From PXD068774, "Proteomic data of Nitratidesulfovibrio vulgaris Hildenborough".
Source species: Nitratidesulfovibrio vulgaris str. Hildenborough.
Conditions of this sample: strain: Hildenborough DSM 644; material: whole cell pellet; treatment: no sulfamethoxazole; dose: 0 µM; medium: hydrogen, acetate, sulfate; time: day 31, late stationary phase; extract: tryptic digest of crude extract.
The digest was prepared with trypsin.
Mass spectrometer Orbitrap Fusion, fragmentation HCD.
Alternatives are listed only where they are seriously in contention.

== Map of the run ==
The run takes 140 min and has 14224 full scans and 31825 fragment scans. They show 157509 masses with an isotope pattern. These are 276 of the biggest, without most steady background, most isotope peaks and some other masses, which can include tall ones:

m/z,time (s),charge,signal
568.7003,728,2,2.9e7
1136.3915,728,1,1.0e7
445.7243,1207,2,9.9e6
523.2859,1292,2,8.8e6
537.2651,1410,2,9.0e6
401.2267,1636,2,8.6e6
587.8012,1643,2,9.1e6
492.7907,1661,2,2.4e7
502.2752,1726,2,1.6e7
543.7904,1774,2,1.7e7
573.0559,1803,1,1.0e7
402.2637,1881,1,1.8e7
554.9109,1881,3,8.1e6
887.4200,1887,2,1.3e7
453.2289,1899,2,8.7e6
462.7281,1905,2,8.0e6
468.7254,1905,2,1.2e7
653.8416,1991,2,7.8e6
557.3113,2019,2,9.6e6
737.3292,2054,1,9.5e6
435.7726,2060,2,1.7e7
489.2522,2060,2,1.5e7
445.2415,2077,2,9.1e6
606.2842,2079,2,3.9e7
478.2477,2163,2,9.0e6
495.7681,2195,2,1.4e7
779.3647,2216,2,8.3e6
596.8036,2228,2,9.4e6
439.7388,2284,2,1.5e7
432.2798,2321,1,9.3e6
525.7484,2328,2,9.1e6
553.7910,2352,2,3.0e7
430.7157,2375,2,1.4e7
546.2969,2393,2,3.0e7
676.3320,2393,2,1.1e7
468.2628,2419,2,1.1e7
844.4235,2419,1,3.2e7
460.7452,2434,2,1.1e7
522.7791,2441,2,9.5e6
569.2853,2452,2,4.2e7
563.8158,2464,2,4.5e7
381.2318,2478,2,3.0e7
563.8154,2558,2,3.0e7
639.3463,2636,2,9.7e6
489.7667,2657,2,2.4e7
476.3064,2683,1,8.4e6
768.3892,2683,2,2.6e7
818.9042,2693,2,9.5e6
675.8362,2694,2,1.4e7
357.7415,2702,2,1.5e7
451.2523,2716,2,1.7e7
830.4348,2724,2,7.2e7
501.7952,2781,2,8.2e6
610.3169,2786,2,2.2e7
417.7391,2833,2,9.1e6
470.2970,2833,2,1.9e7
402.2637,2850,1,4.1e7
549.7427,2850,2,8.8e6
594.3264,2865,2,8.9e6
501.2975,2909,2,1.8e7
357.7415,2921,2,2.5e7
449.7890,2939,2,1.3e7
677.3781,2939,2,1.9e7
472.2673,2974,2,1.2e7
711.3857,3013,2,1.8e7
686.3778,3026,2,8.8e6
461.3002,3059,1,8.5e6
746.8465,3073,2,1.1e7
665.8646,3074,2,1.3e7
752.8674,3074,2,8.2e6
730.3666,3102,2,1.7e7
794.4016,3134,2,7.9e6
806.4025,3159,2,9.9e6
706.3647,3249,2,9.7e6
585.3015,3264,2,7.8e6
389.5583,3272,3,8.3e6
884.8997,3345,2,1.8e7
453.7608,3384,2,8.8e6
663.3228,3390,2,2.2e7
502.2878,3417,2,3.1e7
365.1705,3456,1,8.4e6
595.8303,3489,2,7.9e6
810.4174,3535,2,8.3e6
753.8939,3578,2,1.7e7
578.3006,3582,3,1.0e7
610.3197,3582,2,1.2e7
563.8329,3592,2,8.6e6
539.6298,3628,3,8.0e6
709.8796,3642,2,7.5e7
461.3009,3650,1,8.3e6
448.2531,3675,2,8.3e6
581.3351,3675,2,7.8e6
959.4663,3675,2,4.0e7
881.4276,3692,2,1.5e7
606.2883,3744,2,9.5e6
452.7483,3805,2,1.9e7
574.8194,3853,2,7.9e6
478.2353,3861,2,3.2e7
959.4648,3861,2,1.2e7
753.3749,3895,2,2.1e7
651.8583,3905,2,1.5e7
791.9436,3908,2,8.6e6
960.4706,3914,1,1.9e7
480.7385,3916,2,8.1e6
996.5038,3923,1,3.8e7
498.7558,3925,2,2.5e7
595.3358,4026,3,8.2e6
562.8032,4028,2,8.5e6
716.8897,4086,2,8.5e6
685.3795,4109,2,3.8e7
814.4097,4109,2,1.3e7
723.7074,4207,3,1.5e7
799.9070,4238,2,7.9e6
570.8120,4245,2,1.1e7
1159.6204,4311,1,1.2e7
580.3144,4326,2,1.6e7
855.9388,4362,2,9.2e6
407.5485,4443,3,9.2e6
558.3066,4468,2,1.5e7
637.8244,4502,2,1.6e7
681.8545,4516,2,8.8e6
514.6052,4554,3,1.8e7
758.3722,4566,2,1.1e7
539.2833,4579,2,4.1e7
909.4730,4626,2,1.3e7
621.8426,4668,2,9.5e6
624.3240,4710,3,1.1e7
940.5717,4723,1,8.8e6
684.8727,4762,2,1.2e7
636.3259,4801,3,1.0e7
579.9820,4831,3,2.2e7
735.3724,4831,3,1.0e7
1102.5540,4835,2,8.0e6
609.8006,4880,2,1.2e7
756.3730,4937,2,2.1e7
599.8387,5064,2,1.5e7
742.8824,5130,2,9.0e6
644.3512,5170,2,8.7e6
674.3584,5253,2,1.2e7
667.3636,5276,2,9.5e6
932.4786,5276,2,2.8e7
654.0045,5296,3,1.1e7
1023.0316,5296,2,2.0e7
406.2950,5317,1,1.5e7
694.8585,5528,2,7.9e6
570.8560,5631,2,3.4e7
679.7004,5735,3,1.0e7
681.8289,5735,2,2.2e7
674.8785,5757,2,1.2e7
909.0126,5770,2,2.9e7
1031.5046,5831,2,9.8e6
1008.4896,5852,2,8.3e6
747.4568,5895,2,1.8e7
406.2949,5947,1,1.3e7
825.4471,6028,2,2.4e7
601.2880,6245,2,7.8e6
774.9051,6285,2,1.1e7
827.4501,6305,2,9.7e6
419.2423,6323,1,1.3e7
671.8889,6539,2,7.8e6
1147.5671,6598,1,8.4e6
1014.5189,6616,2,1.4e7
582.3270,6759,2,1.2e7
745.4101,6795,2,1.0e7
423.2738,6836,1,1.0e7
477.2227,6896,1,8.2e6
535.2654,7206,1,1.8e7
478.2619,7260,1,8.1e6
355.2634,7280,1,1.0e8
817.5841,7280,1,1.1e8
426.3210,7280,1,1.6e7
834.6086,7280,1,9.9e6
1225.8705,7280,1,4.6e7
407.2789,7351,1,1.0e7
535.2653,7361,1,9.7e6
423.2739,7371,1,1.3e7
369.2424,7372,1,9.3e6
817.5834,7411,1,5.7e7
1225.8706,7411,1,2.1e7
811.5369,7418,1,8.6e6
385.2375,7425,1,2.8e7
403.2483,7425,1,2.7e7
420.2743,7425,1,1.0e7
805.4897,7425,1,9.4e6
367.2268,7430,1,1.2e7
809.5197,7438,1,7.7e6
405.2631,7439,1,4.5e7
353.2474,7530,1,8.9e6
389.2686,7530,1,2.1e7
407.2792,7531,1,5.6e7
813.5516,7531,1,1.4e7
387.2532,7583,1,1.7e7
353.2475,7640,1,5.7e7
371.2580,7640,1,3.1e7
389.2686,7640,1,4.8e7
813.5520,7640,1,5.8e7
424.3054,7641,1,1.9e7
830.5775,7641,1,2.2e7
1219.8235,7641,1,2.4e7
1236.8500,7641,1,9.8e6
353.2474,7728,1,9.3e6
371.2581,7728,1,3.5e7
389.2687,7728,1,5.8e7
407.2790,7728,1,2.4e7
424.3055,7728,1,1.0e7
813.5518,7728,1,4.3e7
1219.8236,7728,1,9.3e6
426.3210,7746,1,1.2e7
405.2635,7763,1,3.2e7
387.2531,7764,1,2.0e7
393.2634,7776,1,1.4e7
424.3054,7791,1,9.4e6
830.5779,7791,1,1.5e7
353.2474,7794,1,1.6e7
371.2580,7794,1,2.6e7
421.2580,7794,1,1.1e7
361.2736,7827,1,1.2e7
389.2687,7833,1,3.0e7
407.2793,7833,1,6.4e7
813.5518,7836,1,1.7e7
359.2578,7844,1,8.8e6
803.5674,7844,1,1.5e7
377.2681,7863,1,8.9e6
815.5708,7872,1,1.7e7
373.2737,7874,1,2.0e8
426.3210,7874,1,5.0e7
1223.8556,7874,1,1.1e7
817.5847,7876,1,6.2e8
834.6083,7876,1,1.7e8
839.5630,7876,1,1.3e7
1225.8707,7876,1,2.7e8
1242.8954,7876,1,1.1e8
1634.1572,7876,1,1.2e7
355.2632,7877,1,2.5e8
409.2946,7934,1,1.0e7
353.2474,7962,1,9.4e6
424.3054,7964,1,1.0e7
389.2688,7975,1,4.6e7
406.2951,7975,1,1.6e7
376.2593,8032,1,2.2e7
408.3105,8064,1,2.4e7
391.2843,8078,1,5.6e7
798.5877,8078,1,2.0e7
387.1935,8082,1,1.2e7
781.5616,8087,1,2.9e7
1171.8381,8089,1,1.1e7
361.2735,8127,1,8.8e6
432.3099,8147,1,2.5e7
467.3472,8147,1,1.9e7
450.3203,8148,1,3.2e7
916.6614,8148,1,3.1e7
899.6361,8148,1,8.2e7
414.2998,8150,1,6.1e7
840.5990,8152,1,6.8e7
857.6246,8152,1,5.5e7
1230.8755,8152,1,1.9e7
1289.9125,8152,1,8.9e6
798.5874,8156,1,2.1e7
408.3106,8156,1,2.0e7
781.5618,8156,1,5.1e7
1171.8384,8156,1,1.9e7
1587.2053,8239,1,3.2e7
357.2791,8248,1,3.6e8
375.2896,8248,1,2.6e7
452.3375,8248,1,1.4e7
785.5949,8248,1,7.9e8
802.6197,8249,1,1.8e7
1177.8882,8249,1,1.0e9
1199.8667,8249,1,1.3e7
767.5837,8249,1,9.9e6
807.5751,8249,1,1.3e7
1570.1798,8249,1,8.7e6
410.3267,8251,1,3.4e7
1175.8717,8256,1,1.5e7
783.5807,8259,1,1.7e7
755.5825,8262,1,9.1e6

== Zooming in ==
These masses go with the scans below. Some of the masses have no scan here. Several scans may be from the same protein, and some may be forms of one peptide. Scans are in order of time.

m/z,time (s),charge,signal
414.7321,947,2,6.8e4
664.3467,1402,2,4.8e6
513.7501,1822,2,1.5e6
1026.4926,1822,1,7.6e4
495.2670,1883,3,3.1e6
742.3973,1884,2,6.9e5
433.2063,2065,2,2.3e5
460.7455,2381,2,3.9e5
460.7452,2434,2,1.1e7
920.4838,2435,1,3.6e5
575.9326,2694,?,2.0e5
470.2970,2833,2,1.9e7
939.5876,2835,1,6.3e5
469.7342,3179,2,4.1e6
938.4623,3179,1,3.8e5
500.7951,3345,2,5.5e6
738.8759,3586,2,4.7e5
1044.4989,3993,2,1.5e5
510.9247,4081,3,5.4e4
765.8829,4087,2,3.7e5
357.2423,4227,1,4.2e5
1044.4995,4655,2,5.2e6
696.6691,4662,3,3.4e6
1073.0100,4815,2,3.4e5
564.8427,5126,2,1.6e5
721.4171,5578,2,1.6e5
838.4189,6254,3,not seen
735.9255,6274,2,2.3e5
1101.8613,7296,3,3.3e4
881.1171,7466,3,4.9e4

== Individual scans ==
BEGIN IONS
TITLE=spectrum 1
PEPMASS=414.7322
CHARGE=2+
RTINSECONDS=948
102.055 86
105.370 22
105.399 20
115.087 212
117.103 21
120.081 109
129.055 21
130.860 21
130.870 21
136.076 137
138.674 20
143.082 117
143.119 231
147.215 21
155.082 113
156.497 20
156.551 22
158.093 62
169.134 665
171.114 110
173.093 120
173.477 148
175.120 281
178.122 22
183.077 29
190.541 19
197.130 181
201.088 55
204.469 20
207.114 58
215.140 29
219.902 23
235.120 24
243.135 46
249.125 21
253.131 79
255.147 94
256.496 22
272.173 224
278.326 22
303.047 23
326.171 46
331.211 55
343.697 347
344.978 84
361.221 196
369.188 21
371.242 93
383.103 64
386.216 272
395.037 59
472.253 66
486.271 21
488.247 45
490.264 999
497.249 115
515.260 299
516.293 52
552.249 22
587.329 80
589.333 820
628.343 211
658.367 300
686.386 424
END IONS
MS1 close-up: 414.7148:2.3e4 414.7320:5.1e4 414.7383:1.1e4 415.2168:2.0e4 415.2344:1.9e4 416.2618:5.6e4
Peptide candidates: {"AAPVESVR": "99%"}
Source protein: Heterodisulfide reductase, iron-sulfur-binding subunit, putative (DVU_0849, Q72DT0)
Assignments:
102.055: imm(E)
115.087: a2+
143.082: b2+
158.093: y1-NH3+
169.134: int PV-CO
175.120: y1+
197.130: int PV
326.171: int PVE
343.697: y6++
361.221: y3+
472.253: y4-H2O+
490.264: y4+
589.333: y5+
686.386: y6+

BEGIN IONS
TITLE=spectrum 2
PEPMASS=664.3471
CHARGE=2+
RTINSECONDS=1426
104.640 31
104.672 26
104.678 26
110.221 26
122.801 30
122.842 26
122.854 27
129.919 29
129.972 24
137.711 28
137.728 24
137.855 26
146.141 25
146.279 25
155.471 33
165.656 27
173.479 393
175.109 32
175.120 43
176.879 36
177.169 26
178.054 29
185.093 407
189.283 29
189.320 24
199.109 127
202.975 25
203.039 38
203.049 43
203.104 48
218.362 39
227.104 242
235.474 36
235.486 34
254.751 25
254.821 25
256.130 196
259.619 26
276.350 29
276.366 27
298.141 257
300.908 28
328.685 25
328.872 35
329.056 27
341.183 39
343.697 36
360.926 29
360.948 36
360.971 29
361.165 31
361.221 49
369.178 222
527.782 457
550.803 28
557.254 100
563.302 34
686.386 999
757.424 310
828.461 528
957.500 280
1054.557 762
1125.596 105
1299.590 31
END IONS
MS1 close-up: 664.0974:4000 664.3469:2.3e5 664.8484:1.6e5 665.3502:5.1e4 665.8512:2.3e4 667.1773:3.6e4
Compared with scan 1, the neutral mass is about 499.23 Da heavier. Recurring here: scan 1's y1+, y3+, y6+ and y6++.
Peptide candidates: {"TTAPEAAPVESVR": "99%"}
Source protein: Heterodisulfide reductase, iron-sulfur-binding subunit, putative (DVU_0849, Q72DT0)
Assignments:
175.109: a2+
175.120: y1+
185.093: b2-H2O+
199.109: int PE-CO
203.104: b2+
227.104: int PE
256.130: b3-H2O+
298.141: int APE
343.697: y6++
361.221: y3+
369.178: int APEA
527.782: y10++
563.302: y11++
686.386: y6+
757.424: y7+
828.461: y8+
957.500: y9+
1054.557: y10+
1125.596: y11+

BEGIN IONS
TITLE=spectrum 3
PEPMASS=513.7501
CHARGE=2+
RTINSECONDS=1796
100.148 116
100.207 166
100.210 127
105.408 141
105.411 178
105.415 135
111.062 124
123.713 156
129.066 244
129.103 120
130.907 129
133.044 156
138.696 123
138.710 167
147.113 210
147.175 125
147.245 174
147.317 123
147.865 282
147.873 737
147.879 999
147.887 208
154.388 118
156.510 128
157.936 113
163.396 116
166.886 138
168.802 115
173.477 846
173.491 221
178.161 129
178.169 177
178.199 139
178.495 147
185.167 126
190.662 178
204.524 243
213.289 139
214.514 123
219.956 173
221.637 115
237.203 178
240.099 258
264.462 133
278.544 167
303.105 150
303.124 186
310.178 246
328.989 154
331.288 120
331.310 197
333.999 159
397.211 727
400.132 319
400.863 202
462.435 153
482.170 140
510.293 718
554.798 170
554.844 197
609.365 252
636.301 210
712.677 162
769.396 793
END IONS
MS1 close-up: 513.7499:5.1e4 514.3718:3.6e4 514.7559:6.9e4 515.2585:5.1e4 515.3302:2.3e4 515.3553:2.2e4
Peptide candidates: {"EQC(+57.02)VLSYK": "99%"}
Source protein: Heterodisulfide reductase, iron-sulfur-binding subunit, putative (DVU_0849, Q72DT0)
Assignments:
129.103: y1-H2O+
133.044: imm(C(cam))
147.113: y1+
240.099: b2-H2O+
310.178: y2+
397.211: y3+
400.132: b3-H2O+
510.293: y4+
609.365: y5+
769.396: y6+

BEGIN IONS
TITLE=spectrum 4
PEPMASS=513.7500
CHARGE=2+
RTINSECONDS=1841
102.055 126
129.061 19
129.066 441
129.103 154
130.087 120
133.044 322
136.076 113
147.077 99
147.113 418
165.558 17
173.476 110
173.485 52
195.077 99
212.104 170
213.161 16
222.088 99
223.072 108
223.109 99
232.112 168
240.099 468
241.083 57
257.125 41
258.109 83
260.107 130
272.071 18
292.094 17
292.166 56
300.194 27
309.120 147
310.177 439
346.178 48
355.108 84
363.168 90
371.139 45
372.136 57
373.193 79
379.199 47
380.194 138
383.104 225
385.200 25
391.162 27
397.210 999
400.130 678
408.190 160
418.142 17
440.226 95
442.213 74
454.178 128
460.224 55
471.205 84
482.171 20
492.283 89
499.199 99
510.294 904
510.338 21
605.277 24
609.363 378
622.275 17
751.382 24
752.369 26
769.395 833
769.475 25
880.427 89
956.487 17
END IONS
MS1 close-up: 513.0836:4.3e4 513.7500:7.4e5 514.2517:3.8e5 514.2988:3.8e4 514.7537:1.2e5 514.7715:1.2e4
Same precursor as scan 3. The peaks in common include that scan's y1+, y2+, y3+, y4+, y5+ and y6+.
Peptide candidates: {"EQC(+57.02)VLSYK": "99%"}
Source protein: Heterodisulfide reductase, iron-sulfur-binding subunit, putative (DVU_0849, Q72DT0)
Assignments:
102.055: a1+
129.103: y1-H2O+
130.087: y1-NH3+
133.044: imm(C(cam))
136.076: imm(Y)
147.113: y1+
213.161: int VL
232.112: int C(+57.02)V-CO
240.099: b2-H2O+
241.083: b2-NH3+
258.109: b2+
260.107: int C(+57.02)V
292.166: y2-H2O+
300.194: int VLS
310.177: y2+
373.193: int C(+57.02)VL
379.199: y3-H2O+
385.200: y6++
397.210: y3+
400.130: b3-H2O+
418.142: b3+
440.226: y7-H2O++
460.224: int C(+57.02)VLS
492.283: y4-H2O+
499.199: b4-H2O+
510.294: y4+
609.363: y5+
751.382: y6-H2O+
752.369: y6-NH3+
769.395: y6+
880.427: y7-NH3+

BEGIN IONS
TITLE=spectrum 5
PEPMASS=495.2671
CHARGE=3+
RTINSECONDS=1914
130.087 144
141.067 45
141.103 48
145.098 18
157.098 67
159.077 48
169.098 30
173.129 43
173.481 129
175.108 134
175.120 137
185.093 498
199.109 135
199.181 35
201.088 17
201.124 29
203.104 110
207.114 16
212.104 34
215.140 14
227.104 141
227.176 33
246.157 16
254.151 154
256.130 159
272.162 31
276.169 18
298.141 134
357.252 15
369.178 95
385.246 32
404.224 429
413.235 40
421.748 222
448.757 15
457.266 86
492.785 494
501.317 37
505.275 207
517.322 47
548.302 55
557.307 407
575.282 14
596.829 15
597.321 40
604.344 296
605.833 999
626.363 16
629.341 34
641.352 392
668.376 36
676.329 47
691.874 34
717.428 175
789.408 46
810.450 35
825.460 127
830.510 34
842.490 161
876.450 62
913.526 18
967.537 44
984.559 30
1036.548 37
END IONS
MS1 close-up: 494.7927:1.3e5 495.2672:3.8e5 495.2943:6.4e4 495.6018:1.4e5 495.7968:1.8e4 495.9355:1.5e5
Relative to scan 2, the neutral mass is about 156.10 Da heavier. Recurring here: scan 2's b2+ and y1+. Shifted by that mass, divided by the ion's charge: that scan's y3+ to 517.322 (y4+ here), y6+ to 842.490 (y7+ here), y6++ to 421.748 (y7++ here), y7+ to 913.526 (y8+ here), y8+ to 984.559 (y9+ here).
Peptide candidates: {"TTAPEAAPVESVRR": "99%"}
Source protein: Heterodisulfide reductase, iron-sulfur-binding subunit, putative (DVU_0849, Q72DT0)
Assignments:
141.103: int AP-CO
169.098: int AP
175.108: a2+
175.120: y1+
185.093: b2-H2O+
199.109: int PE-CO
201.088: int EA
203.104: b2+
227.104: int PE
256.130: b3-H2O+
298.141: int APE
369.178: int APEA
404.224: y11+++
413.235: y7-NH3++
421.748: y7++
448.757: y8-NH3++
457.266: y8++
492.785: y9++
517.322: y4+
548.302: y10-H2O++
557.307: y10++
596.829: y11-H2O++
597.321: y11-NH3++
605.833: y11++
629.341: y5-NH3+
641.352: y12++
668.376: int PVESVR
691.874: y13++
825.460: y7-NH3+
842.490: y7+
913.526: y8+
967.537: y9-NH3+
984.559: y9+

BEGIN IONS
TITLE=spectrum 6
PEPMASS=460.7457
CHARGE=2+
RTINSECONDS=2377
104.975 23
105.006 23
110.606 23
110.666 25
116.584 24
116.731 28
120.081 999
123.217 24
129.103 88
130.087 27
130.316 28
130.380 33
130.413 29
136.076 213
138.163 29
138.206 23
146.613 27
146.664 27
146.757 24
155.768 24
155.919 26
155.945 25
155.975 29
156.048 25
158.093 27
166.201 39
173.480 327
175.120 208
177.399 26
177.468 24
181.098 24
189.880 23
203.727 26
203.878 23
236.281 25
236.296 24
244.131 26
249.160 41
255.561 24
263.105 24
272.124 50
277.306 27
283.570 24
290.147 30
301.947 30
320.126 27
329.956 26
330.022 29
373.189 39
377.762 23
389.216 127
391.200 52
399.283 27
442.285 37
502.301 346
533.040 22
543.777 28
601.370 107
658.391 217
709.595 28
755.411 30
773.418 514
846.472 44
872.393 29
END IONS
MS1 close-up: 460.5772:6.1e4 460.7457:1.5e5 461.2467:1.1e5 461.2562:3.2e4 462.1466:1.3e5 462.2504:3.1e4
Peptide candidates: {"FDGVIVDR": "99%"}
Source protein: Heterodisulfide reductase, iron-sulfur-binding subunit, putative (DVU_0849, Q72DT0)
Assignments:
120.081: imm(F)
158.093: y1-NH3+
175.120: y1+
263.105: b2+
272.124: int DGV
290.147: y2+
320.126: b3+
389.216: y3+
502.301: y4+
601.370: y5+
658.391: y6+
755.411: y7-H2O+
773.418: y7+

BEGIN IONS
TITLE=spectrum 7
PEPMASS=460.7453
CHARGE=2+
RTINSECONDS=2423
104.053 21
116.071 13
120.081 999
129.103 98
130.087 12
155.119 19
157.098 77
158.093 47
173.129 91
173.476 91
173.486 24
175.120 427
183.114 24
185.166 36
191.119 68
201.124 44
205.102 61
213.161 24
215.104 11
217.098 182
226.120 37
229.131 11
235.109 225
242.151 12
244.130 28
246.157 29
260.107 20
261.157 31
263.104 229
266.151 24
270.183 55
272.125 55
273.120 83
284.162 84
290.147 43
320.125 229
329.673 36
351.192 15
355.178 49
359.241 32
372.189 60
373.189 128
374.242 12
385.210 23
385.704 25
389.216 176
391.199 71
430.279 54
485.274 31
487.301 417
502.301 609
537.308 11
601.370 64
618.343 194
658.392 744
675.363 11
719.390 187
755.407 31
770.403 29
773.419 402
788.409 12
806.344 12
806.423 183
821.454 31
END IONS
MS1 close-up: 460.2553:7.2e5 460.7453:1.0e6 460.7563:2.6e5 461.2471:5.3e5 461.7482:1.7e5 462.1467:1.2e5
The same precursor as scan 6. Shared peaks include that scan's b3+, y1+, y2+, y3+, y4+, y5+, y6+ and y7+.
Peptide candidates: {"FDGVIVDR": "99%"}
Source protein: Heterodisulfide reductase, iron-sulfur-binding subunit, putative (DVU_0849, Q72DT0)
Assignments:
120.081: imm(F)
129.103: int GV-CO
157.098: int GV
158.093: y1-NH3+
175.120: y1+
185.166: int VI-CO
213.161: int VI
215.104: int VD
235.109: a2+
263.104: b2+
270.183: int GVI
272.125: int DGV
273.120: y2-NH3+
290.147: y2+
320.125: b3+
372.189: y3-NH3+
385.210: int DGVI
389.216: y3+
485.274: y4-NH3+
502.301: y4+
601.370: y5+
658.392: y6+
755.407: y7-H2O+
773.419: y7+
Apparently also in the isolation window: LSTMGALAR (2+, m/z 460.26): b2+ 201.124, y2+ 246.157, y3+ 359.241, y4+ 430.279, y5+ 487.301, y6+ 618.343, y7+ 719.390, y8+ 806.423

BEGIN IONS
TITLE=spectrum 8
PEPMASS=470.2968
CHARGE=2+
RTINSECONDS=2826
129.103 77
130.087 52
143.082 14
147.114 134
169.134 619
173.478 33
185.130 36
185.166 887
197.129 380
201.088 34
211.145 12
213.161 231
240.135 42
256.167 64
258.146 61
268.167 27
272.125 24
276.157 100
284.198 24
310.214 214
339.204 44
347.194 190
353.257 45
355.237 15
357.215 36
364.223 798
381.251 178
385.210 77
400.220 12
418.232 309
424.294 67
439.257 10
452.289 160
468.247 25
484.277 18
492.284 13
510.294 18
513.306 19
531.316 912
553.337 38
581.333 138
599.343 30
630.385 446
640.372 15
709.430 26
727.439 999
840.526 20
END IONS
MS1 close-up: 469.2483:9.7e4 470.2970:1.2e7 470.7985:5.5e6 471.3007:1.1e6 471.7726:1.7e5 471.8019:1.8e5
Peptide candidates: {"VLPVLAAEK": "99%"}
Source protein: Heterodisulfide reductase, iron-sulfur-binding subunit, putative (DVU_0849, Q72DT0)
Assignments:
129.103: y1-H2O+
130.087: y1-NH3+
143.082: int AA
147.114: y1+
169.134: int PV-CO
185.130: int LA
185.166: a2+
197.129: int PV
201.088: int AE
211.145: int LP
213.161: b2+
256.167: int LAA
258.146: y2-H2O+
272.125: int AAE
276.157: y2+
284.198: int VLA
310.214: b3+
347.194: y3+
355.237: int VLAA
364.223: y7++
381.251: int PVLA
385.210: int LAAE
400.220: y4-H2O+
418.232: y4+
452.289: int PVLAA
513.306: y5-H2O+
531.316: y5+
581.333: int PVLAAE
630.385: y6+
709.430: y7-H2O+
727.439: y7+
840.526: y8+

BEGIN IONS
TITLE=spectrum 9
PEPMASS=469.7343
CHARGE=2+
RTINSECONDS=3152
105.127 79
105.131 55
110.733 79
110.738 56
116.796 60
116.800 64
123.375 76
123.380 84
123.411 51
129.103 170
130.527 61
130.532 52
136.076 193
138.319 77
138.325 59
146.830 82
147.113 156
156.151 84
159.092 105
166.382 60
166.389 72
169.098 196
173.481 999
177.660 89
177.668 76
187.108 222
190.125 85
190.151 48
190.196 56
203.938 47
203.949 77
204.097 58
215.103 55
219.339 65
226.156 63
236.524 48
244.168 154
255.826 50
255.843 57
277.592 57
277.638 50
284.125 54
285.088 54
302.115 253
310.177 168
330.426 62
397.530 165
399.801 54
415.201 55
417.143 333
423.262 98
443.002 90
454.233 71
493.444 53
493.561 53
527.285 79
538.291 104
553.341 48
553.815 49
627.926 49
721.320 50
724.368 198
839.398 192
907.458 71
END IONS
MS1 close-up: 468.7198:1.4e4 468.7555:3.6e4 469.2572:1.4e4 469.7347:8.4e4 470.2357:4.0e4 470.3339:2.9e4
Peptide candidates: {"VDWDLYK": "99%"}
Source protein: Heterodisulfide reductase, iron-sulfur-binding subunit, putative (DVU_0849, Q72DT0)
Assignments:
129.103: y1-H2O+
136.076: imm(Y)
147.113: y1+
159.092: imm(W)
187.108: a2+
215.103: b2+
310.177: y2+
415.201: int WDL
417.143: int DWD
423.262: y3+
538.291: y4+
724.368: y5+
839.398: y6+

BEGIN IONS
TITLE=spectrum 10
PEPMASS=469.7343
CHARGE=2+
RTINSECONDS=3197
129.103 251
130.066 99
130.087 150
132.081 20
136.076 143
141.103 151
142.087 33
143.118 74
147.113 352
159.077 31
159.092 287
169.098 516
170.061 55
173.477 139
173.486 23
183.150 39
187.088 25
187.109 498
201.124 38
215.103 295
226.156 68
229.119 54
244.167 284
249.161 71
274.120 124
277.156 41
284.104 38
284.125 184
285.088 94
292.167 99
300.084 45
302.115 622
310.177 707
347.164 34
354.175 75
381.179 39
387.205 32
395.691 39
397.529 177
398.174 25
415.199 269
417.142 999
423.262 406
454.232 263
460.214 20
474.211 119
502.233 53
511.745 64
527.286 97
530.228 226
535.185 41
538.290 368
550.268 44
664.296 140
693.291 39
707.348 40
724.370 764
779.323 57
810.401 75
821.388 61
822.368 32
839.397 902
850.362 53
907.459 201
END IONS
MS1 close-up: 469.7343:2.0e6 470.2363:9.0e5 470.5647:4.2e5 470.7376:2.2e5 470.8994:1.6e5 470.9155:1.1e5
The same precursor as scan 9. The peaks in common include scan 9's b2+, y1+, y2+, y3+, y4+, y5+ and y6+.
Peptide candidates: {"VDWDLYK": "99%"}
Source protein: Heterodisulfide reductase, iron-sulfur-binding subunit, putative (DVU_0849, Q72DT0)
Assignments:
129.103: y1-H2O+
130.087: y1-NH3+
136.076: imm(Y)
147.113: y1+
159.092: imm(W)
187.109: a2+
201.124: int DL-CO
215.103: b2+
229.119: int DL
249.161: int LY-CO
274.120: int DW-CO
277.156: int LY
292.167: y2-H2O+
302.115: int DW
310.177: y2+
354.175: y5-NH3++
415.199: int WDL
417.142: int DWD
423.262: y3+
530.228: int DWDL
538.290: y4+
707.348: y5-NH3+
724.370: y5+
821.388: y6-H2O+
822.368: y6-NH3+
839.397: y6+

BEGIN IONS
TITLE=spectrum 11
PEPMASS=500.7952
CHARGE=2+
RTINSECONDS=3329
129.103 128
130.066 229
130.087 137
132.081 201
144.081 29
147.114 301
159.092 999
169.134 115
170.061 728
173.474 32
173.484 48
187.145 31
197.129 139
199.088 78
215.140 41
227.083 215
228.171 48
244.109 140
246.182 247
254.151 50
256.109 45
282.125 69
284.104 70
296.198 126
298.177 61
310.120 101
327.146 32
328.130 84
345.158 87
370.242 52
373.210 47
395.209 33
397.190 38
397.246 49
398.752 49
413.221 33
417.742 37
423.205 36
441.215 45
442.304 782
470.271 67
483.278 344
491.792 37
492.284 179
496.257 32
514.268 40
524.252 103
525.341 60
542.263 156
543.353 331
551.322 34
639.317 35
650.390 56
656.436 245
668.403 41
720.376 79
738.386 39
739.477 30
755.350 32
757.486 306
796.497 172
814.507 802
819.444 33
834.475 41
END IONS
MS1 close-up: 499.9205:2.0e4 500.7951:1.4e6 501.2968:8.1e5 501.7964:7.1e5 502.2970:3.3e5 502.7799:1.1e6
Peptide candidates: {"WGTLTPVVK": "99%"}
Source protein: Heterodisulfide reductase, iron-sulfur-binding subunit, putative (DVU_0849, Q72DT0)
Assignments:
129.103: y1-H2O+
130.087: y1-NH3+
147.114: y1+
159.092: imm(W)
169.134: int PV-CO
187.145: int TL-CO
197.129: int PV
215.140: int TL
228.171: y2-H2O+
244.109: b2+
246.182: y2+
296.198: int PVV
298.177: int TPV
327.146: b3-H2O+
345.158: b3+
370.242: y7-H2O++
373.210: int GTLT
397.246: int TPVV
398.752: y8-H2O++
442.304: y4+
491.792: precursor-H2O++
492.284: precursor-NH3++
525.341: y5-H2O+
543.353: y5+
656.436: y6+
739.477: y7-H2O+
757.486: y7+
796.497: y8-H2O+
814.507: y8+

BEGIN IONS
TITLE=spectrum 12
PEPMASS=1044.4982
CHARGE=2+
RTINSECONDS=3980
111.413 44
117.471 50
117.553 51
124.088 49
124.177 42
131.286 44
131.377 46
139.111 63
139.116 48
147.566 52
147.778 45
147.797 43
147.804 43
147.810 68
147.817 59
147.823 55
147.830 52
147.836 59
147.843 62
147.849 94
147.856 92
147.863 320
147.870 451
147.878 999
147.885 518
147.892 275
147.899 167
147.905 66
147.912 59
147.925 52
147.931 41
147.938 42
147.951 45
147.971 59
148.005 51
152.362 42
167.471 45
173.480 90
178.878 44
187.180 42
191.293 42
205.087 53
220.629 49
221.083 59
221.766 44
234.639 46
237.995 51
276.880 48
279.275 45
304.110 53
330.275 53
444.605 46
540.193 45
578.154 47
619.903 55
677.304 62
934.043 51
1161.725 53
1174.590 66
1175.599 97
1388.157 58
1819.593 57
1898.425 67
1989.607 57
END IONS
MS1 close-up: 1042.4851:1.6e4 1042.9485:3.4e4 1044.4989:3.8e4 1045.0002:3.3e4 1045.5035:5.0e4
Peptide candidates: {"ADIEENELDGVLLC(+57.02)GTSPR": "60%", "something unlisted": "40%"}
Source protein: Heterodisulfide reductase, iron-sulfur-binding subunit, putative (DVU_0849, Q72DT0), if the peptide is right
Assignments:
677.304: y6+
1174.590: y11+

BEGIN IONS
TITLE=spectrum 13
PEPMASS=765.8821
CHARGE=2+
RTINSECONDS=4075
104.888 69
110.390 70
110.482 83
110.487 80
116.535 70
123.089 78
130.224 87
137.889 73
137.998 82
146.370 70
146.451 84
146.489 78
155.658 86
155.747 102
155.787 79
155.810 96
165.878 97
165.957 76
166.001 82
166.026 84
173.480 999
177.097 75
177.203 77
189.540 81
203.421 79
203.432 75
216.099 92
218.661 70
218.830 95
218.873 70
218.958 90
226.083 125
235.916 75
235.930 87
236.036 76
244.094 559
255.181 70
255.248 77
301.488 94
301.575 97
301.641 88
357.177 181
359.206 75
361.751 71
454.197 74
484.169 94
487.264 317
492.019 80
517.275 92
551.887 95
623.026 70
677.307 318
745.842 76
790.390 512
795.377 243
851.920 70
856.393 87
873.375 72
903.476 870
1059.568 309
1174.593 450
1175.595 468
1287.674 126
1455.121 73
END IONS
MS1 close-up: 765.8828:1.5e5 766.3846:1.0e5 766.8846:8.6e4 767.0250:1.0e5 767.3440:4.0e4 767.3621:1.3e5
Peptide candidates: {"NELDGVLLC(+57.02)GTSPR": "99%"}
Source protein: Heterodisulfide reductase, iron-sulfur-binding subunit, putative (DVU_0849, Q72DT0)
Assignments:
216.099: a2+
226.083: b2-H2O+
244.094: b2+
357.177: b3+
359.206: y3+
454.197: b4-H2O+
517.275: y5+
677.307: y6+
790.390: y7+
903.476: y8+
1059.568: y10+
1174.593: y11+
1175.595: y11+ iso1
1287.674: y12+

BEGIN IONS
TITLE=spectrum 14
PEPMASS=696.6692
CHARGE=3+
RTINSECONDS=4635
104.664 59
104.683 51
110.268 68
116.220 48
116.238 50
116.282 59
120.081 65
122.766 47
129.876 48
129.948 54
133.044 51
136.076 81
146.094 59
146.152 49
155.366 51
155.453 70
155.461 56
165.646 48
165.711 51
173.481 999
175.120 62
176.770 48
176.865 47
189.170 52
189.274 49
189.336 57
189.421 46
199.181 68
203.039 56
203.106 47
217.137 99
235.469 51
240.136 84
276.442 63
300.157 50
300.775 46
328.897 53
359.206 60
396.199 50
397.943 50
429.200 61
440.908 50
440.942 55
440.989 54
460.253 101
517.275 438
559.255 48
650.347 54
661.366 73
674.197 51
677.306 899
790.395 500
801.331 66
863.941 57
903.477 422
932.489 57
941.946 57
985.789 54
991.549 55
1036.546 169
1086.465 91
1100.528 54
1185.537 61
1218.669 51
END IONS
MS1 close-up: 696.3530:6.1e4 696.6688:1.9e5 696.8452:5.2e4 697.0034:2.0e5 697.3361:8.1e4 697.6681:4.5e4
Relative to scan 13, the neutral mass is about 557.24 Da heavier. The peaks in common include that scan's y3+, y5+, y6+, y7+ and y8+. Moved by the same mass: scan 13's b2+ to 801.331 (b7+ here).
Peptide candidates: {"ADIEENELDGVLLC(+57.02)GTSPR": "99%"}
Source protein: Heterodisulfide reductase, iron-sulfur-binding subunit, putative (DVU_0849, Q72DT0)
Assignments:
133.044: imm(C(cam))
175.120: y1+
300.157: b3+
359.206: y3+
429.200: b4+
460.253: y4+
517.275: y5+
677.306: y6+
790.395: y7+
801.331: b7+
903.477: y8+
1086.465: b10+
1185.537: b11+

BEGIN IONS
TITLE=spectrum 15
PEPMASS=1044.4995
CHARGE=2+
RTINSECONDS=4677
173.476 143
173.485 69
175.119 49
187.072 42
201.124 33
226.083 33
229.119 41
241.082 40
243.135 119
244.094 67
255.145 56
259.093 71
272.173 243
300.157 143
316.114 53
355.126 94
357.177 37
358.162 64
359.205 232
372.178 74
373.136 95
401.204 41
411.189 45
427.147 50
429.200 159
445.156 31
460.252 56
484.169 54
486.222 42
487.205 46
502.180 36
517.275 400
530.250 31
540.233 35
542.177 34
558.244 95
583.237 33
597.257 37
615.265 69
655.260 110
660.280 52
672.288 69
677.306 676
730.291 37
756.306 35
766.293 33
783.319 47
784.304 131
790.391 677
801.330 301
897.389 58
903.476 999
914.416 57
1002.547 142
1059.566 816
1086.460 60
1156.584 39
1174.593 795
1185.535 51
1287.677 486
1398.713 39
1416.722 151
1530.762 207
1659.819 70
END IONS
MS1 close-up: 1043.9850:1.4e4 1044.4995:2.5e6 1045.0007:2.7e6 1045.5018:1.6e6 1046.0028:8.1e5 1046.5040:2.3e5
Same neutral mass as scan 14, in a different charge state. The peaks in common include that scan's b11+, y1+, y3+, y4+, y5+, y6+, y7+ and y8+.
Peptide candidates: {"ADIEENELDGVLLC(+57.02)GTSPR": "99%"}
Source protein: Heterodisulfide reductase, iron-sulfur-binding subunit, putative (DVU_0849, Q72DT0)
Assignments:
175.119: y1+
187.072: b2+
201.124: int DI-CO
226.083: int EN-H2O
229.119: int DI
241.082: int EE-H2O
243.135: int IE
244.094: int EN
255.145: y2-NH3+
259.093: int EE
272.173: y2+
300.157: b3+
355.126: int EEN-H2O
357.177: int NEL
358.162: int DIE
359.205: y3+
372.178: int IEE
373.136: int EEN
401.204: a4+
411.189: b4-H2O+
429.200: b4+
460.252: y4+
486.222: int IEEN
487.205: int DIEE
502.180: int EENE
517.275: y5+
530.250: a5+
540.233: b5-H2O+
558.244: b5+
655.260: b6-NH3+
660.280: y6-NH3+
672.288: b6+
677.306: y6+
783.319: b7-H2O+
784.304: b7-NH3+
790.391: y7+
801.330: b7+
897.389: b8-NH3+
903.476: y8+
914.416: b8+
1002.547: y9+
1059.566: y10+
1086.460: b10+
1156.584: y11-H2O+
1174.593: y11+
1185.535: b11+
1287.677: y12+
1398.713: y13-H2O+
1416.722: y13+
1530.762: y14+
1659.819: y15+

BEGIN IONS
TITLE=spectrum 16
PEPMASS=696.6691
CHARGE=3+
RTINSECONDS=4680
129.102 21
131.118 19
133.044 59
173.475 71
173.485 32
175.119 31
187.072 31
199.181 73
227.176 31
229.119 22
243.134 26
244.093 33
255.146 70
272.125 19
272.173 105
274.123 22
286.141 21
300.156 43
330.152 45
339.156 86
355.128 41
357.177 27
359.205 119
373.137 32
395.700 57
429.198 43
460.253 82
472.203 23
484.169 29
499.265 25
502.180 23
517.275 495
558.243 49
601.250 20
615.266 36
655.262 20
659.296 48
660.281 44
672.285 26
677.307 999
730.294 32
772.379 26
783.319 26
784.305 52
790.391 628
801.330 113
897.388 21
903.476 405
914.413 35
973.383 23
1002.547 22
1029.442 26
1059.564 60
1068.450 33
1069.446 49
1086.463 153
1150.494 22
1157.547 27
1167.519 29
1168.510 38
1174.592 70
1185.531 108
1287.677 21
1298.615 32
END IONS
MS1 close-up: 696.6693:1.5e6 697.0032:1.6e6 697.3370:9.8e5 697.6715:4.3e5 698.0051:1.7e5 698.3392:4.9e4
Same precursor as scan 14. Recurring here: scan 14's b11+, y1+, y3+, y4+, y5+, y6+, y7+ and y8+.
Peptide candidates: {"ADIEENELDGVLLC(+57.02)GTSPR": "99%"}
Source protein: Heterodisulfide reductase, iron-sulfur-binding subunit, putative (DVU_0849, Q72DT0)
Assignments:
133.044: imm(C(cam))
175.119: y1+
187.072: b2+
199.181: int LL-CO
227.176: int LL
229.119: int DI
243.134: int IE
244.093: int EN
255.146: y2-NH3+
272.125: int DGV
272.173: y2+
274.123: int LC(+57.02)
286.141: int LDG
300.156: b3+
330.152: y6-H2O++
339.156: y6++
355.128: int EEN-H2O
357.177: int NEL
359.205: y3+
373.137: int EEN
395.700: y7++
429.198: b4+
460.253: y4+
472.203: int NELD
499.265: y5-H2O+
502.180: int EENE
517.275: y5+
558.243: b5+
655.262: b6-NH3+
659.296: y6-H2O+
660.281: y6-NH3+
672.285: b6+
677.307: y6+
772.379: y7-H2O+
783.319: b7-H2O+
784.305: b7-NH3+
790.391: y7+
801.330: b7+
897.388: b8-NH3+
903.476: y8+
914.413: b8+
1002.547: y9+
1029.442: b9+
1059.564: y10+
1068.450: b10-H2O+
1086.463: b10+
1167.519: b11-H2O+
1168.510: b11-NH3+
1174.592: y11+
1185.531: b11+
1287.677: y12+
1298.615: b12+

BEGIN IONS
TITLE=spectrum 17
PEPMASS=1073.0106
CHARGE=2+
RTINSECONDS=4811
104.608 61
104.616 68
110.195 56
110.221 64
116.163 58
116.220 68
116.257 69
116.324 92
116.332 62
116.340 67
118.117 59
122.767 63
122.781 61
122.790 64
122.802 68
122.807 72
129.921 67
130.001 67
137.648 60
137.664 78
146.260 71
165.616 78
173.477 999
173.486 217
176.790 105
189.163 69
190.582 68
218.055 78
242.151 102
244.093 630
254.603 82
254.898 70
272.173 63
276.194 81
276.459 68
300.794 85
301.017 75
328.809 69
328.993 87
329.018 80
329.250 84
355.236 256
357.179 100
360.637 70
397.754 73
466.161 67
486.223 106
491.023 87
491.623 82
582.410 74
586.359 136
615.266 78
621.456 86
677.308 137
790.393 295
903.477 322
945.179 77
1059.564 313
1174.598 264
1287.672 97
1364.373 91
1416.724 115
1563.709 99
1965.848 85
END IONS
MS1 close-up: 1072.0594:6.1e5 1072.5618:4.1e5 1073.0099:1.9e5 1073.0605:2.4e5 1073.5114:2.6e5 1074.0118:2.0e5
Relative to scan 14, the neutral mass is about 57.02 Da heavier. Shared peaks include that scan's y6+, y7+ and y8+. Shifted by that mass: scan 14's b3+ to 357.179, b4+ to 486.223.
Peptide candidates: {"(+57.02)-ADIEENELDGVLLC(+57.02)GTSPR": "70%", "something unlisted": "30%"}
Source protein: Heterodisulfide reductase, iron-sulfur-binding subunit, putative (DVU_0849, Q72DT0), if the peptide is right
Assignments:
244.093: b2+
272.173: y2+
357.179: b3+
486.223: b4+
615.266: b5+
677.308: y6+
790.393: y7+
903.477: y8+
1059.564: y10+
1174.598: y11+
1287.672: y12+
1416.724: y13+

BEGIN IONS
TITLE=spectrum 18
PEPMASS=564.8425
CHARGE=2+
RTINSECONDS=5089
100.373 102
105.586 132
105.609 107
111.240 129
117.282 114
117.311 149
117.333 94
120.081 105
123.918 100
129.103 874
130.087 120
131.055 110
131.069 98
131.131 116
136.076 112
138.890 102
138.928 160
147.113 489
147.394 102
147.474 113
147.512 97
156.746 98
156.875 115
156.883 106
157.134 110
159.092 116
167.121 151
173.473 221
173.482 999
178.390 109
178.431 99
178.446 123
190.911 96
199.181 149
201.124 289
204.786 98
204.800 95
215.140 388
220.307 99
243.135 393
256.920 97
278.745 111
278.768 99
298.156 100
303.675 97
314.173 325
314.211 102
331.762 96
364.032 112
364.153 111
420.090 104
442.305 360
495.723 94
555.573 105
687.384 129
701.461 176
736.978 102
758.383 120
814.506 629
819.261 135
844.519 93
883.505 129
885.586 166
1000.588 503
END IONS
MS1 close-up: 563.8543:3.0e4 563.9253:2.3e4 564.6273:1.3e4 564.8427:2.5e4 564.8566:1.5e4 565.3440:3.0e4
Relative to scan 11, the neutral mass is about 128.09 Da heavier. The peaks in common include that scan's y1+, y4+ and y8+.
Peptide candidates: {"KWGTLTPVVK": "99%"}
Source protein: Heterodisulfide reductase, iron-sulfur-binding subunit, putative (DVU_0849, Q72DT0)
Assignments:
129.103: y1-H2O+
130.087: y1-NH3+
147.113: y1+
159.092: imm(W)
298.156: b2-NH3+
442.305: y4+
687.384: b6+
814.506: y8+
883.505: b8+
1000.588: y9+

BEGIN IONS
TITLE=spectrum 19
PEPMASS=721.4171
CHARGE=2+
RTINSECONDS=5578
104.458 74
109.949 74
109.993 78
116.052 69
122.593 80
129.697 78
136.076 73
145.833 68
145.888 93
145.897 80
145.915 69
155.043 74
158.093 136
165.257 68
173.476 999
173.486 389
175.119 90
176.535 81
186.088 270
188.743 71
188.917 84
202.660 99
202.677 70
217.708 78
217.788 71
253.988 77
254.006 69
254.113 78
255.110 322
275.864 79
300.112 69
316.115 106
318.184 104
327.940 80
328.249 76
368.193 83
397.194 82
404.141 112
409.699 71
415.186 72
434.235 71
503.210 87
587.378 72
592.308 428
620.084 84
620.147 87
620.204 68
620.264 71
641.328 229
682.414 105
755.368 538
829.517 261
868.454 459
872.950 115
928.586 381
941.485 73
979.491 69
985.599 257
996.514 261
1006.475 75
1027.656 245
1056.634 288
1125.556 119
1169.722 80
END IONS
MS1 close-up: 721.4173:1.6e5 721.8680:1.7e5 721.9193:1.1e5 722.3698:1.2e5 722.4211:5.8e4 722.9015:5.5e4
Peptide candidates: {"NASIAGLEVVLVEK": "90%"}
Source protein: Heterodisulfide reductase, iron-sulfur-binding subunit, putative (DVU_0849, Q72DT0)
Assignments:
158.093: a2+
186.088: b2+
255.110: b3-H2O+
368.193: b4-H2O+
587.378: y5+
928.586: y8+
985.599: y9+
1056.634: y10+
1169.722: y11+
Apparently also in the isolation window: GFLEQLYGSSVSR (2+, m/z 721.87): y1+ 175.119, b3+ 318.184, y6+ 592.308, y7+ 755.368, y8+ 868.454, y9+ 996.514, y10+ 1125.556

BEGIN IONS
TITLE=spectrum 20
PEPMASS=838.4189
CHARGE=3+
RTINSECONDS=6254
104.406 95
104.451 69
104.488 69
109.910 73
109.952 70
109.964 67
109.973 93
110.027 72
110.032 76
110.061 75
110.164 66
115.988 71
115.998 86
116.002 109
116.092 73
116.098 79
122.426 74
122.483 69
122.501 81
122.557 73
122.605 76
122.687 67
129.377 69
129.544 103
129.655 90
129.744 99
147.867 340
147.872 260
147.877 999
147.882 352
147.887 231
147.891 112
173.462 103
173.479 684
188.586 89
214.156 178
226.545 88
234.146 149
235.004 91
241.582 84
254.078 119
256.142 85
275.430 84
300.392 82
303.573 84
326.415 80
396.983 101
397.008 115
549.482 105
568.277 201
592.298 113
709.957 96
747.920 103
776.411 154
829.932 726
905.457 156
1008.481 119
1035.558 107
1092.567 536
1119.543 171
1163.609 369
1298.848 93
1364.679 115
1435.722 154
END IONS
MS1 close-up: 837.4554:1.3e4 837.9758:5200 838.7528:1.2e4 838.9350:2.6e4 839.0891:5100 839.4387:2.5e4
Peptide candidates: {"IGVYFDQSSIGGGLDVEALSDGVSK": "60%", "something unlisted": "40%"}
Source protein: Heterodisulfide reductase, iron-sulfur-binding subunit, putative (DVU_0849, Q72DT0), if the peptide is right
Assignments:
234.146: y2+
592.298: y6+
776.411: y8+
905.457: y9+
1119.543: y11+

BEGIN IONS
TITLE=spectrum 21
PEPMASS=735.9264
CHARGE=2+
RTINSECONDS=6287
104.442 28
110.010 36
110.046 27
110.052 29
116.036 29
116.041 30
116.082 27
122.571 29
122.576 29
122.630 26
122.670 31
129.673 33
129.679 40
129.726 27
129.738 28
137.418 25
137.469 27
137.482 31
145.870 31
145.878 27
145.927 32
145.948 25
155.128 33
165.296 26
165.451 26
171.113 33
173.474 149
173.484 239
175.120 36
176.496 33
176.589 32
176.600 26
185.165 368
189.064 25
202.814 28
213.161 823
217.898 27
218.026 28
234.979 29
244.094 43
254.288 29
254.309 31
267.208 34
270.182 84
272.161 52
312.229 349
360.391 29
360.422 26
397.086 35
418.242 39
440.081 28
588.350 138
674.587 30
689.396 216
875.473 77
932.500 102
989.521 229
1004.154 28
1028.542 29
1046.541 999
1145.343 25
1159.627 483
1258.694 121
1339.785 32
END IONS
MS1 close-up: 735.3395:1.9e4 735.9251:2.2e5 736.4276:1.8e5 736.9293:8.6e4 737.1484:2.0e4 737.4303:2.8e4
Peptide candidates: {"VLVLGGGWTGLTAAR": "99%"}
Source protein: Heterodisulfide reductase, iron-sulfur-binding subunit, putative (DVU_0849, Q72DT0)
Assignments:
171.113: int LG
175.120: y1+
185.165: a2+
213.161: b2+
270.182: int VLG
272.161: int TGL
312.229: b3+
418.242: y4+
588.350: y6+
689.396: y7+
875.473: y8+
932.500: y9+
989.521: y10+
1046.541: y11+
1159.627: y12+
1258.694: y13+

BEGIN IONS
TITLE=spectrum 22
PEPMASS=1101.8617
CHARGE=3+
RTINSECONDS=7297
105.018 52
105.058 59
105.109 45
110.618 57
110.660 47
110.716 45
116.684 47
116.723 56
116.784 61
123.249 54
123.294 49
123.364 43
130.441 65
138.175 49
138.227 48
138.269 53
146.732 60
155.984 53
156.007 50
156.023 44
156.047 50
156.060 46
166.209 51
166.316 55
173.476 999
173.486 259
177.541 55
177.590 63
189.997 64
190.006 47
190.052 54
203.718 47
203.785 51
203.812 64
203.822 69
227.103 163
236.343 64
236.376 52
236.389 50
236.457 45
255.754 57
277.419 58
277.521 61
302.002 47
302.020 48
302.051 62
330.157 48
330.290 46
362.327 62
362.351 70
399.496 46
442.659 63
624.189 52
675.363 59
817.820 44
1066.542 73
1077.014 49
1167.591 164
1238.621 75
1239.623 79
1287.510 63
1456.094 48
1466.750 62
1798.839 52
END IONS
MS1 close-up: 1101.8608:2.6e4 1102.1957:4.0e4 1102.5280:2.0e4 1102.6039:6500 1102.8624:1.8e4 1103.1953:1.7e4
Peptide candidates: {"NPDGSTVEEGDDAPELLVNLATDYLNMGVVR": "60%", "something unlisted": "40%"}
Source protein: Heterodisulfide reductase, iron-sulfur-binding subunit, putative (DVU_0849, Q72DT0), if the peptide is right
Assignments:
675.363: y6+
1066.542: y9+
1167.591: y10+
1238.621: y11+
1239.623: y11+ iso1
1287.510: b13+

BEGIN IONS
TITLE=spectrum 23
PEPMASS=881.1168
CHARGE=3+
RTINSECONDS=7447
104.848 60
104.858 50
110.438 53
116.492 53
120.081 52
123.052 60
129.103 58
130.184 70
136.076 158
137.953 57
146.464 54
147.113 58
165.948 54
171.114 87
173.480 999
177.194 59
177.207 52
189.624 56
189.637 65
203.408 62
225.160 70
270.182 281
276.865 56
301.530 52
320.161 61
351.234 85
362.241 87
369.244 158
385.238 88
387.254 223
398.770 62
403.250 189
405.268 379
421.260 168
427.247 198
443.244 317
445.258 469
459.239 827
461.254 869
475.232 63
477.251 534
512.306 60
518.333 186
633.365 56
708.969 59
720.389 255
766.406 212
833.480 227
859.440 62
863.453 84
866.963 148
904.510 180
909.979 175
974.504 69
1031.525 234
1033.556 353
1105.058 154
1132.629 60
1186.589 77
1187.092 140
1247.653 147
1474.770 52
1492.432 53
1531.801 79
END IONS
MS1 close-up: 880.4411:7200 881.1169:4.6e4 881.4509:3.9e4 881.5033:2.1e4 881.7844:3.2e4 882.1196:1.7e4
Peptide candidates: {"IGVYFDQSSIGGGLDVEALSDGVSKK": "99%"}
Source protein: Heterodisulfide reductase, iron-sulfur-binding subunit, putative (DVU_0849, Q72DT0)
Assignments:
120.081: imm(F)
129.103: y1-H2O+
136.076: imm(Y)
147.113: y1+
171.114: b2+
270.182: b3+
320.161: int GVY
362.241: y3+
518.333: y5+
633.365: y6+
720.389: y7+
766.406: y16++
833.480: y8+
904.510: y9+
909.979: y19++
1031.525: y21++
1033.556: y10+
1105.058: y22++
1132.629: y11+
1186.589: y23++
1187.092: y23++ iso1
1247.653: y12+
1474.770: y15+
1531.801: y16+

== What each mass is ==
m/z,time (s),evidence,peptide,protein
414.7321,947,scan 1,AAPVESVR,"Heterodisulfide reductase, iron-sulfur-binding subunit, putative (Q72DT0)"
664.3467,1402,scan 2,TTAPEAAPVESVR,"Heterodisulfide reductase, iron-sulfur-binding subunit, putative (Q72DT0)"
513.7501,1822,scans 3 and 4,EQC(+57.02)VLSYK,"Heterodisulfide reductase, iron-sulfur-binding subunit, putative (Q72DT0)"
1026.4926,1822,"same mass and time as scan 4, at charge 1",EQC(+57.02)VLSYK,"Heterodisulfide reductase, iron-sulfur-binding subunit, putative (Q72DT0)"
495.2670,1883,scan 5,TTAPEAAPVESVRR,"Heterodisulfide reductase, iron-sulfur-binding subunit, putative (Q72DT0)"
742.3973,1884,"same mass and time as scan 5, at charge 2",TTAPEAAPVESVRR,"Heterodisulfide reductase, iron-sulfur-binding subunit, putative (Q72DT0)"
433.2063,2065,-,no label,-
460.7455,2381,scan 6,FDGVIVDR,"Heterodisulfide reductase, iron-sulfur-binding subunit, putative (Q72DT0)"
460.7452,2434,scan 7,FDGVIVDR,"Heterodisulfide reductase, iron-sulfur-binding subunit, putative (Q72DT0)"
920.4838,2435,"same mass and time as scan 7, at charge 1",FDGVIVDR,"Heterodisulfide reductase, iron-sulfur-binding subunit, putative (Q72DT0)"
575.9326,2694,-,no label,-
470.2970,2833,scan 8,VLPVLAAEK,"Heterodisulfide reductase, iron-sulfur-binding subunit, putative (Q72DT0)"
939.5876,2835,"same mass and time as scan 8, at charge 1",VLPVLAAEK,"Heterodisulfide reductase, iron-sulfur-binding subunit, putative (Q72DT0)"
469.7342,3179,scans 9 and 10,VDWDLYK,"Heterodisulfide reductase, iron-sulfur-binding subunit, putative (Q72DT0)"
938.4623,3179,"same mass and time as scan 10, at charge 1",VDWDLYK,"Heterodisulfide reductase, iron-sulfur-binding subunit, putative (Q72DT0)"
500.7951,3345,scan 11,WGTLTPVVK,"Heterodisulfide reductase, iron-sulfur-binding subunit, putative (Q72DT0)"
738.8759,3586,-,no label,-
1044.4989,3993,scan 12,ADIEENELDGVLLC(+57.02)GTSPR (uncertain),"Heterodisulfide reductase, iron-sulfur-binding subunit, putative (Q72DT0), if the peptide is right"
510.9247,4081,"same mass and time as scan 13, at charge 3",NELDGVLLC(+57.02)GTSPR,"Heterodisulfide reductase, iron-sulfur-binding subunit, putative (Q72DT0)"
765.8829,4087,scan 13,NELDGVLLC(+57.02)GTSPR,"Heterodisulfide reductase, iron-sulfur-binding subunit, putative (Q72DT0)"
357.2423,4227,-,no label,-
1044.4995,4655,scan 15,ADIEENELDGVLLC(+57.02)GTSPR,"Heterodisulfide reductase, iron-sulfur-binding subunit, putative (Q72DT0)"
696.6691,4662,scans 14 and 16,ADIEENELDGVLLC(+57.02)GTSPR,"Heterodisulfide reductase, iron-sulfur-binding subunit, putative (Q72DT0)"
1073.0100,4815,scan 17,(+57.02)-ADIEENELDGVLLC(+57.02)GTSPR (uncertain),"Heterodisulfide reductase, iron-sulfur-binding subunit, putative (Q72DT0), if the peptide is right"
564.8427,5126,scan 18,KWGTLTPVVK,"Heterodisulfide reductase, iron-sulfur-binding subunit, putative (Q72DT0)"
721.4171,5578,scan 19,NASIAGLEVVLVEK,"Heterodisulfide reductase, iron-sulfur-binding subunit, putative (Q72DT0)"
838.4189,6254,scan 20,IGVYFDQSSIGGGLDVEALSDGVSK (uncertain),"Heterodisulfide reductase, iron-sulfur-binding subunit, putative (Q72DT0), if the peptide is right"
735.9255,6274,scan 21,VLVLGGGWTGLTAAR,"Heterodisulfide reductase, iron-sulfur-binding subunit, putative (Q72DT0)"
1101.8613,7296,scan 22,NPDGSTVEEGDDAPELLVNLATDYLNMGVVR (uncertain),"Heterodisulfide reductase, iron-sulfur-binding subunit, putative (Q72DT0), if the peptide is right"
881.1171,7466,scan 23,IGVYFDQSSIGGGLDVEALSDGVSKK,"Heterodisulfide reductase, iron-sulfur-binding subunit, putative (Q72DT0)"

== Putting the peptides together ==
- Scans 1, 2, 3, 4, 5, 6, 7, 8, 9, 10, 11, 13, 14, 15, 16, 18, 19, 21 and 23: 14 peptides of Heterodisulfide reductase, iron-sulfur-binding subunit, putative (DVU_0849, Q72DT0). These scans cover residues 5-48, 55-88, 93-100 and 135-177 of its 758 residues. Scans 12, 17, 20 and 22 may belong here too.